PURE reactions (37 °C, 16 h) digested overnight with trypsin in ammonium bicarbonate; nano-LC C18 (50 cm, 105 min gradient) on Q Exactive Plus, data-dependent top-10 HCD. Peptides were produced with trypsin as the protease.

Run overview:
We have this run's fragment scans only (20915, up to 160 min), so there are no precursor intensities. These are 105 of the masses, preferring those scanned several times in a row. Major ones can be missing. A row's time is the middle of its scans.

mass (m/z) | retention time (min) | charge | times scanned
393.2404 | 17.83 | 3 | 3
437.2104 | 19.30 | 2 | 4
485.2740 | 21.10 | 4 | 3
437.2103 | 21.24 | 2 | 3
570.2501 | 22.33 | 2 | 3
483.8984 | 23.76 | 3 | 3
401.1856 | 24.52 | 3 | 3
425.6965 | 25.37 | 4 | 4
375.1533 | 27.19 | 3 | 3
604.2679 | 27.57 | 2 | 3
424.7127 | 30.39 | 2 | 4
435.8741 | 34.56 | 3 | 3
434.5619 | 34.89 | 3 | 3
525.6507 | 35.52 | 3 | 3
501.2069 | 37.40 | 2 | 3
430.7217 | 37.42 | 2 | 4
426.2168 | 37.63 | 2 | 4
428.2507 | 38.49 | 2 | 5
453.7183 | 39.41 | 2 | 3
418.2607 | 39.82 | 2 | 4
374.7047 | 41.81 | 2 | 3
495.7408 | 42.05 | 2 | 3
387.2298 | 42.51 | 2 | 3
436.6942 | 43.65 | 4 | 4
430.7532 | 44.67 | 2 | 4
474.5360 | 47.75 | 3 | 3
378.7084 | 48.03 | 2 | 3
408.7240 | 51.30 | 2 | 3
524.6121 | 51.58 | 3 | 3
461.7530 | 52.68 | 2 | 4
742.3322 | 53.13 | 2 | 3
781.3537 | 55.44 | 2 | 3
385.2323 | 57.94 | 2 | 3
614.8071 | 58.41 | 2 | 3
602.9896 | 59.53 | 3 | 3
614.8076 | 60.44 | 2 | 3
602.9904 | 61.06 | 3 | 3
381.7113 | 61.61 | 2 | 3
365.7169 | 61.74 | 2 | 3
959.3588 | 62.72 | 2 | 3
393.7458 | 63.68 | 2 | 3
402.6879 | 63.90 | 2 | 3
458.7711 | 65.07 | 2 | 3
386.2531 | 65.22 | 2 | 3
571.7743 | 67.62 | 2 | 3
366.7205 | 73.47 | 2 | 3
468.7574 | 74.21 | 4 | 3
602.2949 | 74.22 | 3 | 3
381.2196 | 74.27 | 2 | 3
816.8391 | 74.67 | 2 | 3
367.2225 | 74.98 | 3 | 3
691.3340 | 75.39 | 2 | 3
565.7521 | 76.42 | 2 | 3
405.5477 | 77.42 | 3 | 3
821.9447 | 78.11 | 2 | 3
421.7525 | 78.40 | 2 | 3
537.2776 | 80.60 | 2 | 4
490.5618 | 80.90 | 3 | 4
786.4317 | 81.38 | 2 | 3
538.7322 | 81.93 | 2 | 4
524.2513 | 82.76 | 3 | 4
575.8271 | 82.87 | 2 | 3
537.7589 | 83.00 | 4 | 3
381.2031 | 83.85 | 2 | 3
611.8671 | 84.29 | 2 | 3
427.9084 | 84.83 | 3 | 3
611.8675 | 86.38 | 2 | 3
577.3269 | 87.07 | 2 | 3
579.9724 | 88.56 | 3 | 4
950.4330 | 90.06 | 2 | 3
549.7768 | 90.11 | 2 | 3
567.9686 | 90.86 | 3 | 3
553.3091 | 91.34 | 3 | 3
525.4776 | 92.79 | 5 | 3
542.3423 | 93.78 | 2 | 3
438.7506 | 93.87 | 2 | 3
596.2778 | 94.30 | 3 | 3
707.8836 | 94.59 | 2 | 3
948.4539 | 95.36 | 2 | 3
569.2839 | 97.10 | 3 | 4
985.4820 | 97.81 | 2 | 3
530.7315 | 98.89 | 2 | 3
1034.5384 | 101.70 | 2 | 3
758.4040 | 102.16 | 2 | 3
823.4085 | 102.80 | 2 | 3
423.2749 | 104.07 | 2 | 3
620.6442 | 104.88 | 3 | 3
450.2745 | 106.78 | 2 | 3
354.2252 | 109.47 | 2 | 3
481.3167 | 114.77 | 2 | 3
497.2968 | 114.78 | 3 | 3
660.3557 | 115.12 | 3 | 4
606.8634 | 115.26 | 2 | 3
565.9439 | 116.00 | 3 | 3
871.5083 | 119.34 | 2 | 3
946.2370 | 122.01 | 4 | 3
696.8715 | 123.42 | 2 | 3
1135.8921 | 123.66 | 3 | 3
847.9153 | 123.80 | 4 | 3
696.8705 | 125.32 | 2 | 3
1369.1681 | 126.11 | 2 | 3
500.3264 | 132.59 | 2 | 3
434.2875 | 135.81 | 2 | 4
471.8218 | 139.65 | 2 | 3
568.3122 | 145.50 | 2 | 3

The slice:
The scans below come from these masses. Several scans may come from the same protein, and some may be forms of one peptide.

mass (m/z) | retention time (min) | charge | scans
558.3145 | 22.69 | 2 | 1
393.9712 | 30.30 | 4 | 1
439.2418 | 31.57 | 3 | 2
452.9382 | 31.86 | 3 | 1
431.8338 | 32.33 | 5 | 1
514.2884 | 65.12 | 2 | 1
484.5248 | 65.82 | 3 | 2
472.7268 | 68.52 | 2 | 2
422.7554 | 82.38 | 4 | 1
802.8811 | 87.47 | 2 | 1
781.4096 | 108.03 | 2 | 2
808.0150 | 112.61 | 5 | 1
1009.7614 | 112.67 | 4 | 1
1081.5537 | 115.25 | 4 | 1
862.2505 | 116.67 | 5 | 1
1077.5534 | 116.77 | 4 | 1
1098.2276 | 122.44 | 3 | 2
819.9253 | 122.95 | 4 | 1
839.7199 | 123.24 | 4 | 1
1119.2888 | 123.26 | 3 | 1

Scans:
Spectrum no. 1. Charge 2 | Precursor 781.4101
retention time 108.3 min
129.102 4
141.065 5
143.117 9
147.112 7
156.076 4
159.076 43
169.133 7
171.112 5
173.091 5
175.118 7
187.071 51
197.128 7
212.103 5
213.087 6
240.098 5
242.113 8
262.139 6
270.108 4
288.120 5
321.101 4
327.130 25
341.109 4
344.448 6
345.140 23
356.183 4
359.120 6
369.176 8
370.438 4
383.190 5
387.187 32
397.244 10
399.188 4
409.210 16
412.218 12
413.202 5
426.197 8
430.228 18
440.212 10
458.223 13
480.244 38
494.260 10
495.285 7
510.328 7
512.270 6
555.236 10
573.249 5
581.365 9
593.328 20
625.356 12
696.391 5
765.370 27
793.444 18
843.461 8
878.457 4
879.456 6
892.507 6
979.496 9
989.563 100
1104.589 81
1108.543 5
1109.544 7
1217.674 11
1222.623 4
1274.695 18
Candidate peptides:
  DATGIDPVSLIAFDK (0.99)
Source protein: Large ribosomal subunit protein uL4 (rplD, P60725, Escherichia coli)
Matched peaks: 129.102 -> y1-H2O, 143.117 -> internal GI-CO, 147.112 -> y1, 159.076 -> a2, 169.133 -> internal PV-CO, 171.112 -> internal GI, 173.091 -> internal AT, 187.071 -> b2, 197.128 -> internal PV, 213.087 -> internal DP, 262.139 -> y2, 270.108 -> b3-H2O, 288.120 -> b3, 327.130 -> b4-H2O, 345.140 -> b4, 383.190 -> internal GIDP, 387.187 -> internal TGID, 397.244 -> internal PVSL, 399.188 -> internal DPVS, 409.210 -> y3, 430.228 -> a5, 440.212 -> b5-H2O, 458.223 -> b5, 480.244 -> y4, 495.285 -> y9++, 510.328 -> internal PVSLI, 555.236 -> b6-H2O, 573.249 -> b6, 581.365 -> internal PVSLIA, 593.328 -> y5, 793.444 -> y7, 892.507 -> y8, 989.563 -> y9, 1104.589 -> y10, 1217.674 -> y11, 1274.695 -> y12
Likely co-fragmented peptide: EDNIEMQGTVLETLPNTMFR, 3+, precursor 780.04. Ions: 175.118 -> y1, 359.120 -> b3, 765.370 -> y6, 878.457 -> y7, 979.496 -> y8, 1108.543 -> y9

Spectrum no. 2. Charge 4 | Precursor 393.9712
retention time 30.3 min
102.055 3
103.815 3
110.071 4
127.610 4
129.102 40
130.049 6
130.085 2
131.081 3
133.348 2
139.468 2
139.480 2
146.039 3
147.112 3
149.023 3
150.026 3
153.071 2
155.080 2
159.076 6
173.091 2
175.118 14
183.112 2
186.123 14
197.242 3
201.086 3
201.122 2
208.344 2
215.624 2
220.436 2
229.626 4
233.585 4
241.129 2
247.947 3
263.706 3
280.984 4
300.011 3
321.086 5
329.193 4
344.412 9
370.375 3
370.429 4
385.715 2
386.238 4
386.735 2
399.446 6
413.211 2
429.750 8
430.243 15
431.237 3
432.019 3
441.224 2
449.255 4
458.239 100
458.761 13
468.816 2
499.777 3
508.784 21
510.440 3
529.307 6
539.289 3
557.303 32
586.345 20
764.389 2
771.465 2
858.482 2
Candidate peptides:
  TRAEVTGSGKKPWR (0.99)
Source protein: Large ribosomal subunit protein uL4 (rplD, P60725, Escherichia coli)
Matched peaks: 102.055 -> Imm-E, 131.081 -> internal TG-CO, 159.076 -> internal TG, 173.091 -> internal AE-CO, 175.118 -> y1, 183.112 -> internal VT-H2O, 186.123 -> internal GK, 201.086 -> internal AE, 201.122 -> internal VT, 229.626 -> b4++, 241.129 -> b2-NH3, 329.193 -> b3, 386.238 -> y6++, 429.750 -> y7++, 430.243 -> a4, 441.224 -> y3-NH3, 449.255 -> y8-H2O++, 458.239 -> b4, 499.777 -> y9-H2O++, 508.784 -> y9++, 529.307 -> a5, 539.289 -> b5-H2O, 557.303 -> b5, 586.345 -> y4, 771.465 -> y6, 858.482 -> y7

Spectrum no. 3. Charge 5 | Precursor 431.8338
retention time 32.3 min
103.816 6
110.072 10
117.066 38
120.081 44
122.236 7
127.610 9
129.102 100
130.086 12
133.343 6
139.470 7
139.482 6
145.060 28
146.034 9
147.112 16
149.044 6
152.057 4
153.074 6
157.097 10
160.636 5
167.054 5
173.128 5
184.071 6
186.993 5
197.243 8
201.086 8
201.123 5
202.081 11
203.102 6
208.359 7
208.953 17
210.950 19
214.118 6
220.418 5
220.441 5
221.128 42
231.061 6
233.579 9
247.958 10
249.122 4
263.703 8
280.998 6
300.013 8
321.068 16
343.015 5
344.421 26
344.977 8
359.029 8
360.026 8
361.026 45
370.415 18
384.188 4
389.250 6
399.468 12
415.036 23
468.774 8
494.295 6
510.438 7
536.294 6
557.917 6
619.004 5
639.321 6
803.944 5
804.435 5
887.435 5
Candidate peptides:
  SGGVTFAARPQDHSQKVNKK (0.90)
Source protein: Large ribosomal subunit protein uL4 (rplD, P60725, Escherichia coli)
Matched peaks: 110.072 -> Imm-H, 117.066 -> a2, 120.081 -> Imm-F, 129.102 -> y1-H2O, 130.086 -> y1-NH3, 145.060 -> b2, 147.112 -> y1, 184.071 -> b3-H2O, 202.081 -> b3, 214.118 -> internal GGV, 384.188 -> b5-H2O, 389.250 -> y3, 536.294 -> y14+++, 619.004 -> y16+++, 803.944 -> y14++

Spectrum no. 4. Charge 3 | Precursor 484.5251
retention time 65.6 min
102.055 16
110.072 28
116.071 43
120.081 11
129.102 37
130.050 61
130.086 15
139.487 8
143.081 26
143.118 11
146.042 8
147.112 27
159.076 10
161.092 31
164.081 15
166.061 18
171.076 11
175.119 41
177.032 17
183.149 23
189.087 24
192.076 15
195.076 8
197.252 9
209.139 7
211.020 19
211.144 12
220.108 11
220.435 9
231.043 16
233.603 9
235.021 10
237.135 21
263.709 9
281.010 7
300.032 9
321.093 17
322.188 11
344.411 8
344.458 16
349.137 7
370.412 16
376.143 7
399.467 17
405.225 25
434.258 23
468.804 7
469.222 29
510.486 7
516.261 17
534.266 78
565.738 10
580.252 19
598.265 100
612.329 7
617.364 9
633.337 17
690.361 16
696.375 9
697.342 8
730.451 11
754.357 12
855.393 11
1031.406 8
Candidate peptides: unidentified

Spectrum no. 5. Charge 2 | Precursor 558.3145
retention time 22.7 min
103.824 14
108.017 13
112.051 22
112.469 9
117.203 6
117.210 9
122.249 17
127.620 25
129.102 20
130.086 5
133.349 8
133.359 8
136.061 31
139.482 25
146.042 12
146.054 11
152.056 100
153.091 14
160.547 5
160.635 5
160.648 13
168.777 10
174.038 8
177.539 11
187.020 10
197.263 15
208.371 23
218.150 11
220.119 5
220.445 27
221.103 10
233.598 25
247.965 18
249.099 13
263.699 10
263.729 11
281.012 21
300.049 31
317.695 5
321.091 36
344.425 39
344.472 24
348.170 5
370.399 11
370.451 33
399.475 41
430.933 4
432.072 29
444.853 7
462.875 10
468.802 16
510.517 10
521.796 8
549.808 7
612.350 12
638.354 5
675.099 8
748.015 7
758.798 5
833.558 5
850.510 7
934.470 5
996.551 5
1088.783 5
Candidate peptides:
  QHVIYKEAK (0.45)
  none of these (0.55)
Source protein: Large ribosomal subunit protein bL33 (rpmG, P0A7P1, Escherichia coli), if the peptide is right
Matched peaks: 129.102 -> y1-H2O, 130.086 -> y1-NH3, 218.150 -> y2, 249.099 -> b2-NH3, 348.170 -> b3-NH3, 549.808 -> p-NH3++, 638.354 -> y5, 850.510 -> y7

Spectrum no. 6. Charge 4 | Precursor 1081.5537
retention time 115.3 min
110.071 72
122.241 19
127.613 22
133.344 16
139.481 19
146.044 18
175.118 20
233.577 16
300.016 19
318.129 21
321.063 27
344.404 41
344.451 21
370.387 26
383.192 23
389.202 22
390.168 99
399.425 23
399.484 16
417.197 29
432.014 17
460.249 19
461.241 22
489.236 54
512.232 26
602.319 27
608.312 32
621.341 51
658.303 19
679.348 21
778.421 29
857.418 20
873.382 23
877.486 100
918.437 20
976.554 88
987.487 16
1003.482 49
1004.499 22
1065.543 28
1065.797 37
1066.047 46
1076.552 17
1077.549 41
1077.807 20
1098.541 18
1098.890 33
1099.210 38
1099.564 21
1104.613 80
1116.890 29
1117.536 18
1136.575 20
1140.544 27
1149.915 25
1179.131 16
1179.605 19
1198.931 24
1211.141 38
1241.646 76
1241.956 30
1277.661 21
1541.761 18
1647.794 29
Candidate peptides:
  M[Oxidation]ELVLKDAQSALTVSETTFGRDFNEALVHQVVVAYAAGAR (0.90)
Source protein: Large ribosomal subunit protein uL4 (rplD, P60725, Escherichia coli)
Matched peaks: 110.071 -> Imm-H, 175.118 -> y1, 390.168 -> b3, 461.241 -> a4, 489.236 -> b4, 602.319 -> b5, 608.312 -> y6, 621.341 -> y12++, 679.348 -> y7, 778.421 -> y8, 877.486 -> y9, 976.554 -> y10, 1104.613 -> y11, 1136.575 -> y32+++, 1541.761 -> b28++
Likely co-fragmented peptide: TTDVTGTIELPEGVEMVM[Oxidation]PGDNIKMVVTLIHPIAMDDGLR, 4+, precursor 1081.79. Ions: 318.129 -> b3, 417.197 -> b4, 460.249 -> y4, 918.437 -> b9, 987.487 -> y9

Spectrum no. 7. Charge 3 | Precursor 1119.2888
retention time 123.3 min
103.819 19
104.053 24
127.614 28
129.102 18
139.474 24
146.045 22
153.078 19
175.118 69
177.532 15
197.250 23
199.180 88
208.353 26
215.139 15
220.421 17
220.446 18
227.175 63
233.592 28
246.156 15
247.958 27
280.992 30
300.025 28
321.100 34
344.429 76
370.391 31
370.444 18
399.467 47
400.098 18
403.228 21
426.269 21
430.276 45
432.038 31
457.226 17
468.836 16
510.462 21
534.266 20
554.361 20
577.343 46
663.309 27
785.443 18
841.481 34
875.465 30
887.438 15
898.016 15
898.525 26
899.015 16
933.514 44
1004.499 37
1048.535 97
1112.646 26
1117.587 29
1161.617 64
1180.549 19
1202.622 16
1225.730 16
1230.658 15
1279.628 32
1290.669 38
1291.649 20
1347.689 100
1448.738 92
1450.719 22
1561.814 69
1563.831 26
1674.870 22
Candidate peptides:
  LLAQKLKDMALEDVLIITGELDENLFLAAR (0.99)
Source protein: Large ribosomal subunit protein uL4 (rplD, P60725, Escherichia coli)
Matched peaks: 104.053 -> Imm-M, 175.118 -> y1, 199.180 -> a2, 215.139 -> internal IT, 227.175 -> b2, 246.156 -> y2, 426.269 -> b4, 430.276 -> y4, 457.226 -> internal LEDV, 554.361 -> b5, 577.343 -> y5, 841.481 -> b15++, 898.016 -> b16++, 898.525 -> b16++ M+1, 933.514 -> y8, 1048.535 -> y9, 1112.646 -> b10, 1161.617 -> y10, 1225.730 -> b11, 1290.669 -> y11, 1347.689 -> y12, 1448.738 -> y13, 1561.814 -> y14

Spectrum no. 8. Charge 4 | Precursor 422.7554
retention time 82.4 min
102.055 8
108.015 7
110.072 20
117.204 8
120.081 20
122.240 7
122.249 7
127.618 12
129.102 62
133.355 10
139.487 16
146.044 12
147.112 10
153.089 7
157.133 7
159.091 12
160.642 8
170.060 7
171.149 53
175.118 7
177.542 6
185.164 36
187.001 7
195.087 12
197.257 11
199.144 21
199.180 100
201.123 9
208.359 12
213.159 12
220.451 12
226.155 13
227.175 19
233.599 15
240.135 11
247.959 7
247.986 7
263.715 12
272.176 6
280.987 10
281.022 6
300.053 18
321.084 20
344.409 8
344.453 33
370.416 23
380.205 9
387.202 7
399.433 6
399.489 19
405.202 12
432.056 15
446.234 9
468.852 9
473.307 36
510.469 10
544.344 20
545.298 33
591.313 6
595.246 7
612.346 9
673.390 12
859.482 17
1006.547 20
Candidate peptides:
  LIVVEKFSVEAPKTK (0.99)
Source protein: Large ribosomal subunit protein uL4 (rplD, P60725, Escherichia coli)
Matched peaks: 102.055 -> Imm-E, 120.081 -> Imm-F, 129.102 -> y1-H2O, 147.112 -> y1, 199.180 -> a2, 227.175 -> b2, 473.307 -> y4, 544.344 -> y5, 673.390 -> y6, 859.482 -> y8, 1006.547 -> y9

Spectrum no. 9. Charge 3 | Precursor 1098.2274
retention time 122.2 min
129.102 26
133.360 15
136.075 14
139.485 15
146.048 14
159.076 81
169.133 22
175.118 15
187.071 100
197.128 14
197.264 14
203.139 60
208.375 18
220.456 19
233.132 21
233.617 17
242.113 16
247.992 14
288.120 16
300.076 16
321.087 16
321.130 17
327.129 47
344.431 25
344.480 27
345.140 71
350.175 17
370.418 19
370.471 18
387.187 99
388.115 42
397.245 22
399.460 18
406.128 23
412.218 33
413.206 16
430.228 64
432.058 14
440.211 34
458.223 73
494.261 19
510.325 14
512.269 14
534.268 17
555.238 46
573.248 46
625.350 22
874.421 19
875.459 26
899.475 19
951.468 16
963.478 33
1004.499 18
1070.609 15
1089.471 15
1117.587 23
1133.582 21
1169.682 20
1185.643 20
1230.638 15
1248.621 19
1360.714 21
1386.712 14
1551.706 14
Relative to scan 1, the neutral mass is about 1730.85 Da heavier. Shared peaks include that scan's b2, b3, b4, b5 and b6. Shifted by that mass, divided by the ion's charge: that scan's y9++ to 1360.714 (y25++ here).
Candidate peptides:
  DATGIDPVSLIAFDKVVMTADAVKQVEEM[Oxidation]LA (0.90)
Source protein: Large ribosomal subunit protein uL4 (rplD, P60725, Escherichia coli)
Matched peaks: 159.076 -> a2, 169.133 -> internal PV-CO, 187.071 -> b2, 197.128 -> internal PV, 203.139 -> y2, 288.120 -> b3, 327.129 -> b4-H2O, 345.140 -> b4, 350.175 -> y3, 387.187 -> internal TGID, 388.115 -> internal EEM[Oxidation]-H2O, 397.245 -> internal PVSL, 406.128 -> internal EEM[Oxidation], 430.228 -> a5, 440.211 -> b5-H2O, 458.223 -> b5, 510.325 -> internal PVSLI, 555.238 -> b6-H2O, 573.248 -> b6, 951.468 -> b10-H2O, 963.478 -> y8, 1133.582 -> y10, 1248.621 -> y11, 1360.714 -> y25++

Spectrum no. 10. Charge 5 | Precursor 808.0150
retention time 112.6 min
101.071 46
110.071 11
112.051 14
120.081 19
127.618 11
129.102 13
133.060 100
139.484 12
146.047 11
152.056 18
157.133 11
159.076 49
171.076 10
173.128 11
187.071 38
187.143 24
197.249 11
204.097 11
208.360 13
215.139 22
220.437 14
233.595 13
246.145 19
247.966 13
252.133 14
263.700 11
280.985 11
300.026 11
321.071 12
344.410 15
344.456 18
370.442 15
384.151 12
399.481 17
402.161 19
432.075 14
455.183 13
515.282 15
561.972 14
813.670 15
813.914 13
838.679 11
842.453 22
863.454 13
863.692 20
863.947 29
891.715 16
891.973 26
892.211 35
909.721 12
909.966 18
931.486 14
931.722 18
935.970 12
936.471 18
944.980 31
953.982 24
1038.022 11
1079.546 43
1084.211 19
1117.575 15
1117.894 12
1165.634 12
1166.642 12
Candidate peptides:
  DAQSALTVSETTFGRDFNEALVHQVVVAYAAGARQGTR (0.60)
  none of these (0.40)
Source protein: Large ribosomal subunit protein uL4 (rplD, P60725, Escherichia coli), if the peptide is right
Matched peaks: 101.071 -> Imm-Q, 110.071 -> Imm-H, 120.081 -> Imm-F, 159.076 -> a2, 187.071 -> b2, 384.151 -> b4-H2O, 402.161 -> b4, 455.183 -> b5-H2O, 561.972 -> y16+++, 842.453 -> y16++, 1084.211 -> y30+++

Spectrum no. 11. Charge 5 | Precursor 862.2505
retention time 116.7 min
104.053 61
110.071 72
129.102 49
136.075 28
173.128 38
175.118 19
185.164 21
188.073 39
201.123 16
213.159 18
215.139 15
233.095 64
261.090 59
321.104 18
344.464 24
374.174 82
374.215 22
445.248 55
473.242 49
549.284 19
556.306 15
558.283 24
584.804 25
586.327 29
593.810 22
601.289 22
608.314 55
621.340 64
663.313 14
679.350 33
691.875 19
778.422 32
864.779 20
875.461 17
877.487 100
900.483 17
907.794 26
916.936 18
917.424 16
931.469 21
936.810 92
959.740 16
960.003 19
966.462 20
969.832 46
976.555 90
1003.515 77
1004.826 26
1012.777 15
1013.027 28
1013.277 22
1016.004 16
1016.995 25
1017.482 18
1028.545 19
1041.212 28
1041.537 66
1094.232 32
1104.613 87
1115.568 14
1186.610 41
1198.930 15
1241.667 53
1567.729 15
Relative to scan 6, the neutral mass is about 15.97 Da lighter. The peaks in common include that scan's y1, y6, y7, y8, y9, y10, y11 and y12++.
Candidate peptides:
  MELVLKDAQSALTVSETTFGRDFNEALVHQVVVAYAAGAR (0.99)
Source protein: Large ribosomal subunit protein uL4 (rplD, P60725, Escherichia coli)
Matched peaks: 104.053 -> Imm-M, 110.071 -> Imm-H, 136.075 -> Imm-Y, 173.128 -> internal TV-CO, 175.118 -> y1, 185.164 -> internal LV-CO, 201.123 -> internal TV, 213.159 -> internal LV, 215.139 -> internal LT, 233.095 -> a2, 261.090 -> b2, 374.174 -> b3, 374.215 -> y4, 445.248 -> y5, 473.242 -> b4, 549.284 -> b10-H2O++, 584.804 -> b11-H2O++, 586.327 -> b5, 593.810 -> b11++, 608.314 -> y6, 621.340 -> y12++, 679.350 -> y7, 691.875 -> b13-H2O++, 778.422 -> y8, 864.779 -> y24+++, 875.461 -> y17-H2O++, 877.487 -> y9, 900.483 -> b8, 907.794 -> y25+++, 936.810 -> y26+++, 969.832 -> y27+++, 976.555 -> y10, 1003.515 -> y28+++, 1028.545 -> b9, 1041.212 -> y29+++, 1104.613 -> y11, 1115.568 -> b10, 1186.610 -> b11, 1241.667 -> y12

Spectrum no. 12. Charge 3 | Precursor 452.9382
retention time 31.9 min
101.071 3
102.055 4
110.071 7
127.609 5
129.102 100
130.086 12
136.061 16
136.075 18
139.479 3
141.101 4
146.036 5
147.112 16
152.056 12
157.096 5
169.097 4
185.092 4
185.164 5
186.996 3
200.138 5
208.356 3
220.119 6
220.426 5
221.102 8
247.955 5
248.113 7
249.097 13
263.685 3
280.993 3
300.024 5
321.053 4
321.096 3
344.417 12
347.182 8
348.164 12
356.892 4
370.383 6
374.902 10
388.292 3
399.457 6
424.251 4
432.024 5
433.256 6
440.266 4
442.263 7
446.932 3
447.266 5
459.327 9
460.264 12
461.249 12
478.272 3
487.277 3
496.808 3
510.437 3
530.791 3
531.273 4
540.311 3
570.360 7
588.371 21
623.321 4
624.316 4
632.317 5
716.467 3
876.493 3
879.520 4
Candidate peptides:
  QHVIYKEAKIK (0.99)
Source protein: Large ribosomal subunit protein bL33 (rpmG, P0A7P1, Escherichia coli)
Matched peaks: 101.071 -> a1, 102.055 -> Imm-E, 110.071 -> Imm-H, 129.102 -> y1-H2O, 130.086 -> y1-NH3, 136.075 -> Imm-Y, 147.112 -> y1, 248.113 -> b2-H2O, 249.097 -> b2-NH3, 347.182 -> b3-H2O, 348.164 -> b3-NH3, 388.292 -> y3, 440.266 -> y7++, 442.263 -> internal EAKI, 446.932 -> p-H2O+++, 447.266 -> p-NH3+++, 459.327 -> y4, 460.264 -> b4-H2O, 461.249 -> b4-NH3, 478.272 -> b4, 496.808 -> y8++, 540.311 -> b9-H2O++, 570.360 -> y5-H2O, 588.371 -> y5, 623.321 -> b5-H2O, 624.316 -> b5-NH3, 716.467 -> y6, 879.520 -> y7

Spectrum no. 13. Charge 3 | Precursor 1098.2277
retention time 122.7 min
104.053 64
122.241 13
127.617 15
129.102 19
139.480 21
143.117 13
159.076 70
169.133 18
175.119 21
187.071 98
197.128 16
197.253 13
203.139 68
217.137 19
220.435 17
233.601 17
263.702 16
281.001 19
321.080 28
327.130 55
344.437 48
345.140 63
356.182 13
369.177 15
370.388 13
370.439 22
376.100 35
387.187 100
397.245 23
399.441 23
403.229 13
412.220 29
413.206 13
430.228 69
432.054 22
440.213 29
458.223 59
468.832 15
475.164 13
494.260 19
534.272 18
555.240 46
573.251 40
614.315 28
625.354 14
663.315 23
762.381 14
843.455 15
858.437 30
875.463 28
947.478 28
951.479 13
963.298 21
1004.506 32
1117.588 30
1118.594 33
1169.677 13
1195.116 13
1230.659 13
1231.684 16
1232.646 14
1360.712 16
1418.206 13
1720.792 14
The same precursor as scan 9. A modification may sit on another residue here, which would move the fragments between the two sites. Shared peaks include that scan's b2, b4, b5, b6, y2 and y25++.
Candidate peptides:
  DATGIDPVSLIAFDKVVM[Oxidation]TADAVKQVEEMLA (0.60)
  none of these (0.40)
Source protein: Large ribosomal subunit protein uL4 (rplD, P60725, Escherichia coli), if the peptide is right
Matched peaks: 104.053 -> Imm-M, 159.076 -> a2, 187.071 -> b2, 203.139 -> y2, 327.130 -> b4-H2O, 345.140 -> b4, 387.187 -> internal TGID, 397.245 -> internal PVSL, 430.228 -> a5, 440.213 -> b5-H2O, 458.223 -> b5, 555.240 -> b6-H2O, 573.251 -> b6, 947.478 -> y8, 951.479 -> b10-H2O, 1117.588 -> y10, 1118.594 -> y10 M+1, 1360.712 -> y25++

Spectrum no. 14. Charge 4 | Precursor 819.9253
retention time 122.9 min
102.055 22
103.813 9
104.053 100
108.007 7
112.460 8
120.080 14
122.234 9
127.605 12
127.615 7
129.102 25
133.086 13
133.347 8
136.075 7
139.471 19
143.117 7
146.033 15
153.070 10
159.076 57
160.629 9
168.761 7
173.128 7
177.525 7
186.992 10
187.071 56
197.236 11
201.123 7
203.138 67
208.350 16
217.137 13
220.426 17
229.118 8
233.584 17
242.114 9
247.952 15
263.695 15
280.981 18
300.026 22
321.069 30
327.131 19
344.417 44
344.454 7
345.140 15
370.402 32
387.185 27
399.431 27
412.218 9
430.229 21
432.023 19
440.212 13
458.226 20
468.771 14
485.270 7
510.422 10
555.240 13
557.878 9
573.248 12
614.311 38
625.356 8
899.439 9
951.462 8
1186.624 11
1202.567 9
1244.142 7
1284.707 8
Compared with scan 9, this peptide measures about 15.99 Da lighter. The peaks in common include scan 9's b2, b4, b5, b6 and y2.
Candidate peptides:
  DATGIDPVSLIAFDKVVMTADAVKQVEEMLA (0.60)
  none of these (0.40)
Source protein: Large ribosomal subunit protein uL4 (rplD, P60725, Escherichia coli), if the peptide is right
Matched peaks: 102.055 -> Imm-E, 104.053 -> Imm-M, 120.080 -> Imm-F, 159.076 -> a2, 187.071 -> b2, 203.138 -> y2, 327.131 -> b4-H2O, 345.140 -> b4, 387.185 -> internal TGID, 430.229 -> a5, 440.212 -> b5-H2O, 458.226 -> b5, 485.270 -> internal KQVE, 555.240 -> b6-H2O, 573.248 -> b6, 951.462 -> b10-H2O

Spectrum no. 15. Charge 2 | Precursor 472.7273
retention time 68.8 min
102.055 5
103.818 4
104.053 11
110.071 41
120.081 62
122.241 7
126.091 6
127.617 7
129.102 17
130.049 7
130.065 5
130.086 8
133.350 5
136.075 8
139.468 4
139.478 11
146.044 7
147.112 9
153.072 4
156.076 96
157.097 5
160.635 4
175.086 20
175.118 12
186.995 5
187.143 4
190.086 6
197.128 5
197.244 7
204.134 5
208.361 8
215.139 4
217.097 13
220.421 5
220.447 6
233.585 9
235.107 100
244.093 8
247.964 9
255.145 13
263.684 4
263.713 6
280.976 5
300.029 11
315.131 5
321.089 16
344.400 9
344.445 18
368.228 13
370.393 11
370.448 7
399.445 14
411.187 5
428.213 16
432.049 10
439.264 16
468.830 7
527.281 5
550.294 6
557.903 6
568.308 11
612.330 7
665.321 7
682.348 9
Candidate peptides:
  DFNEALVH (0.99)
Source protein: Large ribosomal subunit protein uL4 (rplD, P60725, Escherichia coli)
Matched peaks: 102.055 -> Imm-E, 110.071 -> Imm-H, 120.081 -> Imm-F, 156.076 -> y1, 235.107 -> a2, 244.093 -> internal NE, 255.145 -> y2, 315.131 -> internal NEA, 368.228 -> y3, 428.213 -> internal NEAL, 439.264 -> y4, 550.294 -> y5-H2O, 568.308 -> y5, 665.321 -> y6-NH3, 682.348 -> y6

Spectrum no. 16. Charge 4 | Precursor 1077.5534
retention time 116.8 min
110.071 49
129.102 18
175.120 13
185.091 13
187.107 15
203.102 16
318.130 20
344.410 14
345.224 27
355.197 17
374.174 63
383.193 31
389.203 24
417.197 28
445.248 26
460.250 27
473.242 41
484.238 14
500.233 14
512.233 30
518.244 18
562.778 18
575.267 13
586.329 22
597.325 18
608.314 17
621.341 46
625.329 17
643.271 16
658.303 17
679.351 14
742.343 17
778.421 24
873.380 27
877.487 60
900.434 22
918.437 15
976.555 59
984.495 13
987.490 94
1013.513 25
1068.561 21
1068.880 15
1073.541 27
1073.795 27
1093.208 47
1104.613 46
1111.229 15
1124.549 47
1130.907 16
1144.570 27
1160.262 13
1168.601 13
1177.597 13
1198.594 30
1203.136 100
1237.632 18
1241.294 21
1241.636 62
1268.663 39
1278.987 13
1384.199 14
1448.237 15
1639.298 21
The same neutral mass as scan 11, at another charge and at about the same time. Recurring here: that scan's y5, y6, y7, y8, y9, y10, y11 and y12++.
Candidate peptides:
  MELVLKDAQSALTVSETTFGRDFNEALVHQVVVAYAAGAR (0.90)
Source protein: Large ribosomal subunit protein uL4 (rplD, P60725, Escherichia coli)
Matched peaks: 110.071 -> Imm-H, 175.120 -> y1, 318.130 -> internal SET, 374.174 -> b3, 417.197 -> internal TVSE, 445.248 -> y5, 473.242 -> b4, 586.329 -> b5, 608.314 -> y6, 621.341 -> y12++, 679.351 -> y7, 778.421 -> y8, 877.487 -> y9, 976.555 -> y10, 1104.613 -> y11, 1111.229 -> b30+++, 1160.262 -> y33+++, 1168.601 -> b11-H2O, 1198.594 -> y34+++, 1237.632 -> y23-NH3++, 1241.294 -> y35+++, 1241.636 -> y35+++ M+1, 1278.987 -> y36+++

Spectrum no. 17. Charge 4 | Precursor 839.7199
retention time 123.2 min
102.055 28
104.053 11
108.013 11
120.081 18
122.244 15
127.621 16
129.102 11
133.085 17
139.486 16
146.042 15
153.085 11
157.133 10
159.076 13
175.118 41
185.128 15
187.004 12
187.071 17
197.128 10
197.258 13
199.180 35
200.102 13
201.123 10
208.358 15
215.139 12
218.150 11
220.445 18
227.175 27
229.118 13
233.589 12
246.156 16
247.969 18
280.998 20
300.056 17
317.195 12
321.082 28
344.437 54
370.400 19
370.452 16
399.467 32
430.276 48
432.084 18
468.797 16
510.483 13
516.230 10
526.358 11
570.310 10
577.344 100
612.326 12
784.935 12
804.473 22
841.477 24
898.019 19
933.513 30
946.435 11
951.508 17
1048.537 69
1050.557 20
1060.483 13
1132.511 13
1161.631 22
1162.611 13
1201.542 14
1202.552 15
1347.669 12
Same neutral mass as scan 7, at another charge and at about the same time. Shared peaks include scan 7's y1, y2, y4, y5, y8, y9, y10 and y12.
Candidate peptides:
  LLAQKLKDMALEDVLIITGELDENLFLAAR (0.90)
Source protein: Large ribosomal subunit protein uL4 (rplD, P60725, Escherichia coli)
Matched peaks: 102.055 -> Imm-E, 104.053 -> Imm-M, 120.081 -> Imm-F, 157.133 -> internal LA-CO, 159.076 -> internal TG, 175.118 -> y1, 185.128 -> internal LA, 187.071 -> internal GE, 197.128 -> internal IT-H2O, 199.180 -> a2, 200.102 -> internal AQ, 201.123 -> internal LD-CO, 215.139 -> internal IT, 227.175 -> b2, 229.118 -> internal LD, 246.156 -> y2, 317.195 -> y3, 430.276 -> y4, 577.344 -> y5, 784.935 -> b14++, 804.473 -> y7, 841.477 -> b15++, 898.019 -> b16++, 933.513 -> y8, 1048.537 -> y9, 1161.631 -> y10, 1347.669 -> y12

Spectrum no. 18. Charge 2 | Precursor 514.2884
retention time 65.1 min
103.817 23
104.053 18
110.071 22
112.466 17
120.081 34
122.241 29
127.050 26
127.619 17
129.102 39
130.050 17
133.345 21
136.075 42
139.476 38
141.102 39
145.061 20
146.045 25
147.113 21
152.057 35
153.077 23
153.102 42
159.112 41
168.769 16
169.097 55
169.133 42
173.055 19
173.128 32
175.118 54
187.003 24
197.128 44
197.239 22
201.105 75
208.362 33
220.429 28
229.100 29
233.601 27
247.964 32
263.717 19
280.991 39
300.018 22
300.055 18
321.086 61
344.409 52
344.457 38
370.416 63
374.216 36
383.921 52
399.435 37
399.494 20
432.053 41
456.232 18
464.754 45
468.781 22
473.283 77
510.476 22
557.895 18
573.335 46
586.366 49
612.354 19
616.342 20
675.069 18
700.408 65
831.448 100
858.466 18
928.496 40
Candidate peptides:
  VPMNIVAQR (0.99)
Source protein: Trigger factor (tig, P0A851, Escherichia coli)
Matched peaks: 104.053 -> Imm-M, 169.133 -> a2, 175.118 -> y1, 197.128 -> b2, 374.216 -> y3, 464.754 -> y8++, 473.283 -> y4, 586.366 -> y5, 700.408 -> y6, 831.448 -> y7, 928.496 -> y8

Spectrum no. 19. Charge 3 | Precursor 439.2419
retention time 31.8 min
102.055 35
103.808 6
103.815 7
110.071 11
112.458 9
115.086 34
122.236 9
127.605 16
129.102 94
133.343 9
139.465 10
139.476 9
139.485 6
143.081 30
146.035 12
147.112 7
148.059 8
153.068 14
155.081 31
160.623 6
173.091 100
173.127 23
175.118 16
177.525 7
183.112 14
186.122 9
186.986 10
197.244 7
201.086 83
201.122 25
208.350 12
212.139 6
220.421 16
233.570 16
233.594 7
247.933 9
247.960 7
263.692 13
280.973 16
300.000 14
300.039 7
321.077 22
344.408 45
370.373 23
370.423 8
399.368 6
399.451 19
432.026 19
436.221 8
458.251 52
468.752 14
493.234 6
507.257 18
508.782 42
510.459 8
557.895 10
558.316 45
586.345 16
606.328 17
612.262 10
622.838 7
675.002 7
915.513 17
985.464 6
Against scan 2, the neutral mass is about 257.15 Da lighter. Shared peaks include that scan's y1, y4 and y9++. Moved by the same mass: scan 2's b4 to 201.086 (b2 here).
Candidate peptides:
  AEVTGSGKKPWR (0.99)
Source protein: Large ribosomal subunit protein uL4 (rplD, P60725, Escherichia coli)
Matched peaks: 102.055 -> Imm-E, 173.091 -> a2, 175.118 -> y1, 201.086 -> b2, 458.251 -> y3, 508.782 -> y9++, 558.316 -> y10++, 586.345 -> y4, 622.838 -> y11++, 915.513 -> y8

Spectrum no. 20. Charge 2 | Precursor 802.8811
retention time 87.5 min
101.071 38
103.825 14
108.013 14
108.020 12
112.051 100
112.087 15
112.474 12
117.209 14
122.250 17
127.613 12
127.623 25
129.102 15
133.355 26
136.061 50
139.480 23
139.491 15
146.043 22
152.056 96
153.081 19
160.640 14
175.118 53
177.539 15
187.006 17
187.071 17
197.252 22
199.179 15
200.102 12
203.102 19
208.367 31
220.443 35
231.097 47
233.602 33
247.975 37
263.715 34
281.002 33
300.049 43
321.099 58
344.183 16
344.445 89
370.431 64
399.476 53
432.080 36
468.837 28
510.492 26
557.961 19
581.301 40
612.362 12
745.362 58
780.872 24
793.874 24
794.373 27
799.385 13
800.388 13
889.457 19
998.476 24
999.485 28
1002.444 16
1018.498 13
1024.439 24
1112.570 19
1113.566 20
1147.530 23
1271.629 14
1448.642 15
Candidate peptides: none found

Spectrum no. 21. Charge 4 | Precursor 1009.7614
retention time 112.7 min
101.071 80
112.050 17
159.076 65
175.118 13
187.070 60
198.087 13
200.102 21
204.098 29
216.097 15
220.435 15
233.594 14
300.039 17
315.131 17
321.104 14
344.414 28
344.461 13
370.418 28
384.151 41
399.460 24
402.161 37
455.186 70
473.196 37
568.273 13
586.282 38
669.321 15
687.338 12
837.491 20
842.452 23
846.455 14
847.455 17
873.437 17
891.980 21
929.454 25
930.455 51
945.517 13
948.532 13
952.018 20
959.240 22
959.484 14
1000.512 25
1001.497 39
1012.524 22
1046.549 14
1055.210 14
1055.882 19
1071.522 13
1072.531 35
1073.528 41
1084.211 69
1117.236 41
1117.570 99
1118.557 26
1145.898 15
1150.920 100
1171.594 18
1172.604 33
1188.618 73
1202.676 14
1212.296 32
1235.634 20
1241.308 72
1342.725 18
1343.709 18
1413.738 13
Candidate peptides:
  DAQSALTVSETTFGRDFNEALVHQVVVAYAAGARQGTR (0.90)
Source protein: Large ribosomal subunit protein uL4 (rplD, P60725, Escherichia coli)
Matched peaks: 101.071 -> Imm-Q, 159.076 -> a2, 175.118 -> y1, 187.070 -> b2, 198.087 -> internal QS-H2O, 200.102 -> internal AQ, 216.097 -> internal QS, 315.131 -> b3, 384.151 -> b4-H2O, 402.161 -> b4, 455.186 -> b5-H2O, 473.196 -> b5, 568.273 -> b6-H2O, 586.282 -> b6, 669.321 -> b7-H2O, 687.338 -> b7, 842.452 -> y16++, 873.437 -> b9, 891.980 -> y17++, 948.532 -> y18++, 1055.210 -> y29+++, 1084.211 -> y30+++, 1117.236 -> y31+++, 1117.570 -> y31+++ M+1, 1150.920 -> y32+++, 1188.618 -> y33+++, 1212.296 -> y34+++, 1241.308 -> y35+++

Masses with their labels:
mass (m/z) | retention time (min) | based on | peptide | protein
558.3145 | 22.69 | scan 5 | QHVIYKEAK (only a guess) | rpmG, if the peptide is right
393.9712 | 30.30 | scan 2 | TRAEVTGSGKKPWR | rplD
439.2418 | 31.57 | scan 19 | AEVTGSGKKPWR | rplD
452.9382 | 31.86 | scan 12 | QHVIYKEAKIK | rpmG
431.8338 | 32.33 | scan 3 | SGGVTFAARPQDHSQKVNKK | rplD
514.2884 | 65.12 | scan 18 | VPMNIVAQR | tig
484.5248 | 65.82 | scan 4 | no label | -
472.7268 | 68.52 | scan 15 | DFNEALVH | rplD
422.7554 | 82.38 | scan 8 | LIVVEKFSVEAPKTK | rplD
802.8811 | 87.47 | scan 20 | no label | -
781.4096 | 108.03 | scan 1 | DATGIDPVSLIAFDK | rplD
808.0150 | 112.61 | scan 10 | DAQSALTVSETTFGRDFNEALVHQVVVAYAAGARQGTR (uncertain) | rplD, if the peptide is right
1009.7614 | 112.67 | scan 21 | DAQSALTVSETTFGRDFNEALVHQVVVAYAAGARQGTR | rplD
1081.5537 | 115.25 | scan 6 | M[Oxidation]ELVLKDAQSALTVSETTFGRDFNEALVHQVVVAYAAGAR | rplD
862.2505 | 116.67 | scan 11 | MELVLKDAQSALTVSETTFGRDFNEALVHQVVVAYAAGAR | rplD
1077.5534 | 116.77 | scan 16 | MELVLKDAQSALTVSETTFGRDFNEALVHQVVVAYAAGAR | rplD
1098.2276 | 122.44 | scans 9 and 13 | DATGIDPVSLIAFDKVVMTADAVKQVEEM[Oxidation]LA | rplD
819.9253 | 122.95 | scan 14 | DATGIDPVSLIAFDKVVMTADAVKQVEEMLA (uncertain) | rplD, if the peptide is right
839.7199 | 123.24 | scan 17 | LLAQKLKDMALEDVLIITGELDENLFLAAR | rplD
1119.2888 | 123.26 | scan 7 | LLAQKLKDMALEDVLIITGELDENLFLAAR | rplD

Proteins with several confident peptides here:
- Scans 1, 2, 3, 6, 7, 8, 9, 11, 15, 16, 17, 19 and 21: 10 peptides of Large ribosomal subunit protein uL4 (rplD, P60725, Escherichia coli). These scans cover residues 1-44, 48-61, 80-99, 118-162 and 171-201 of its 201 residues. Scans 10, 13 and 14 may belong here too.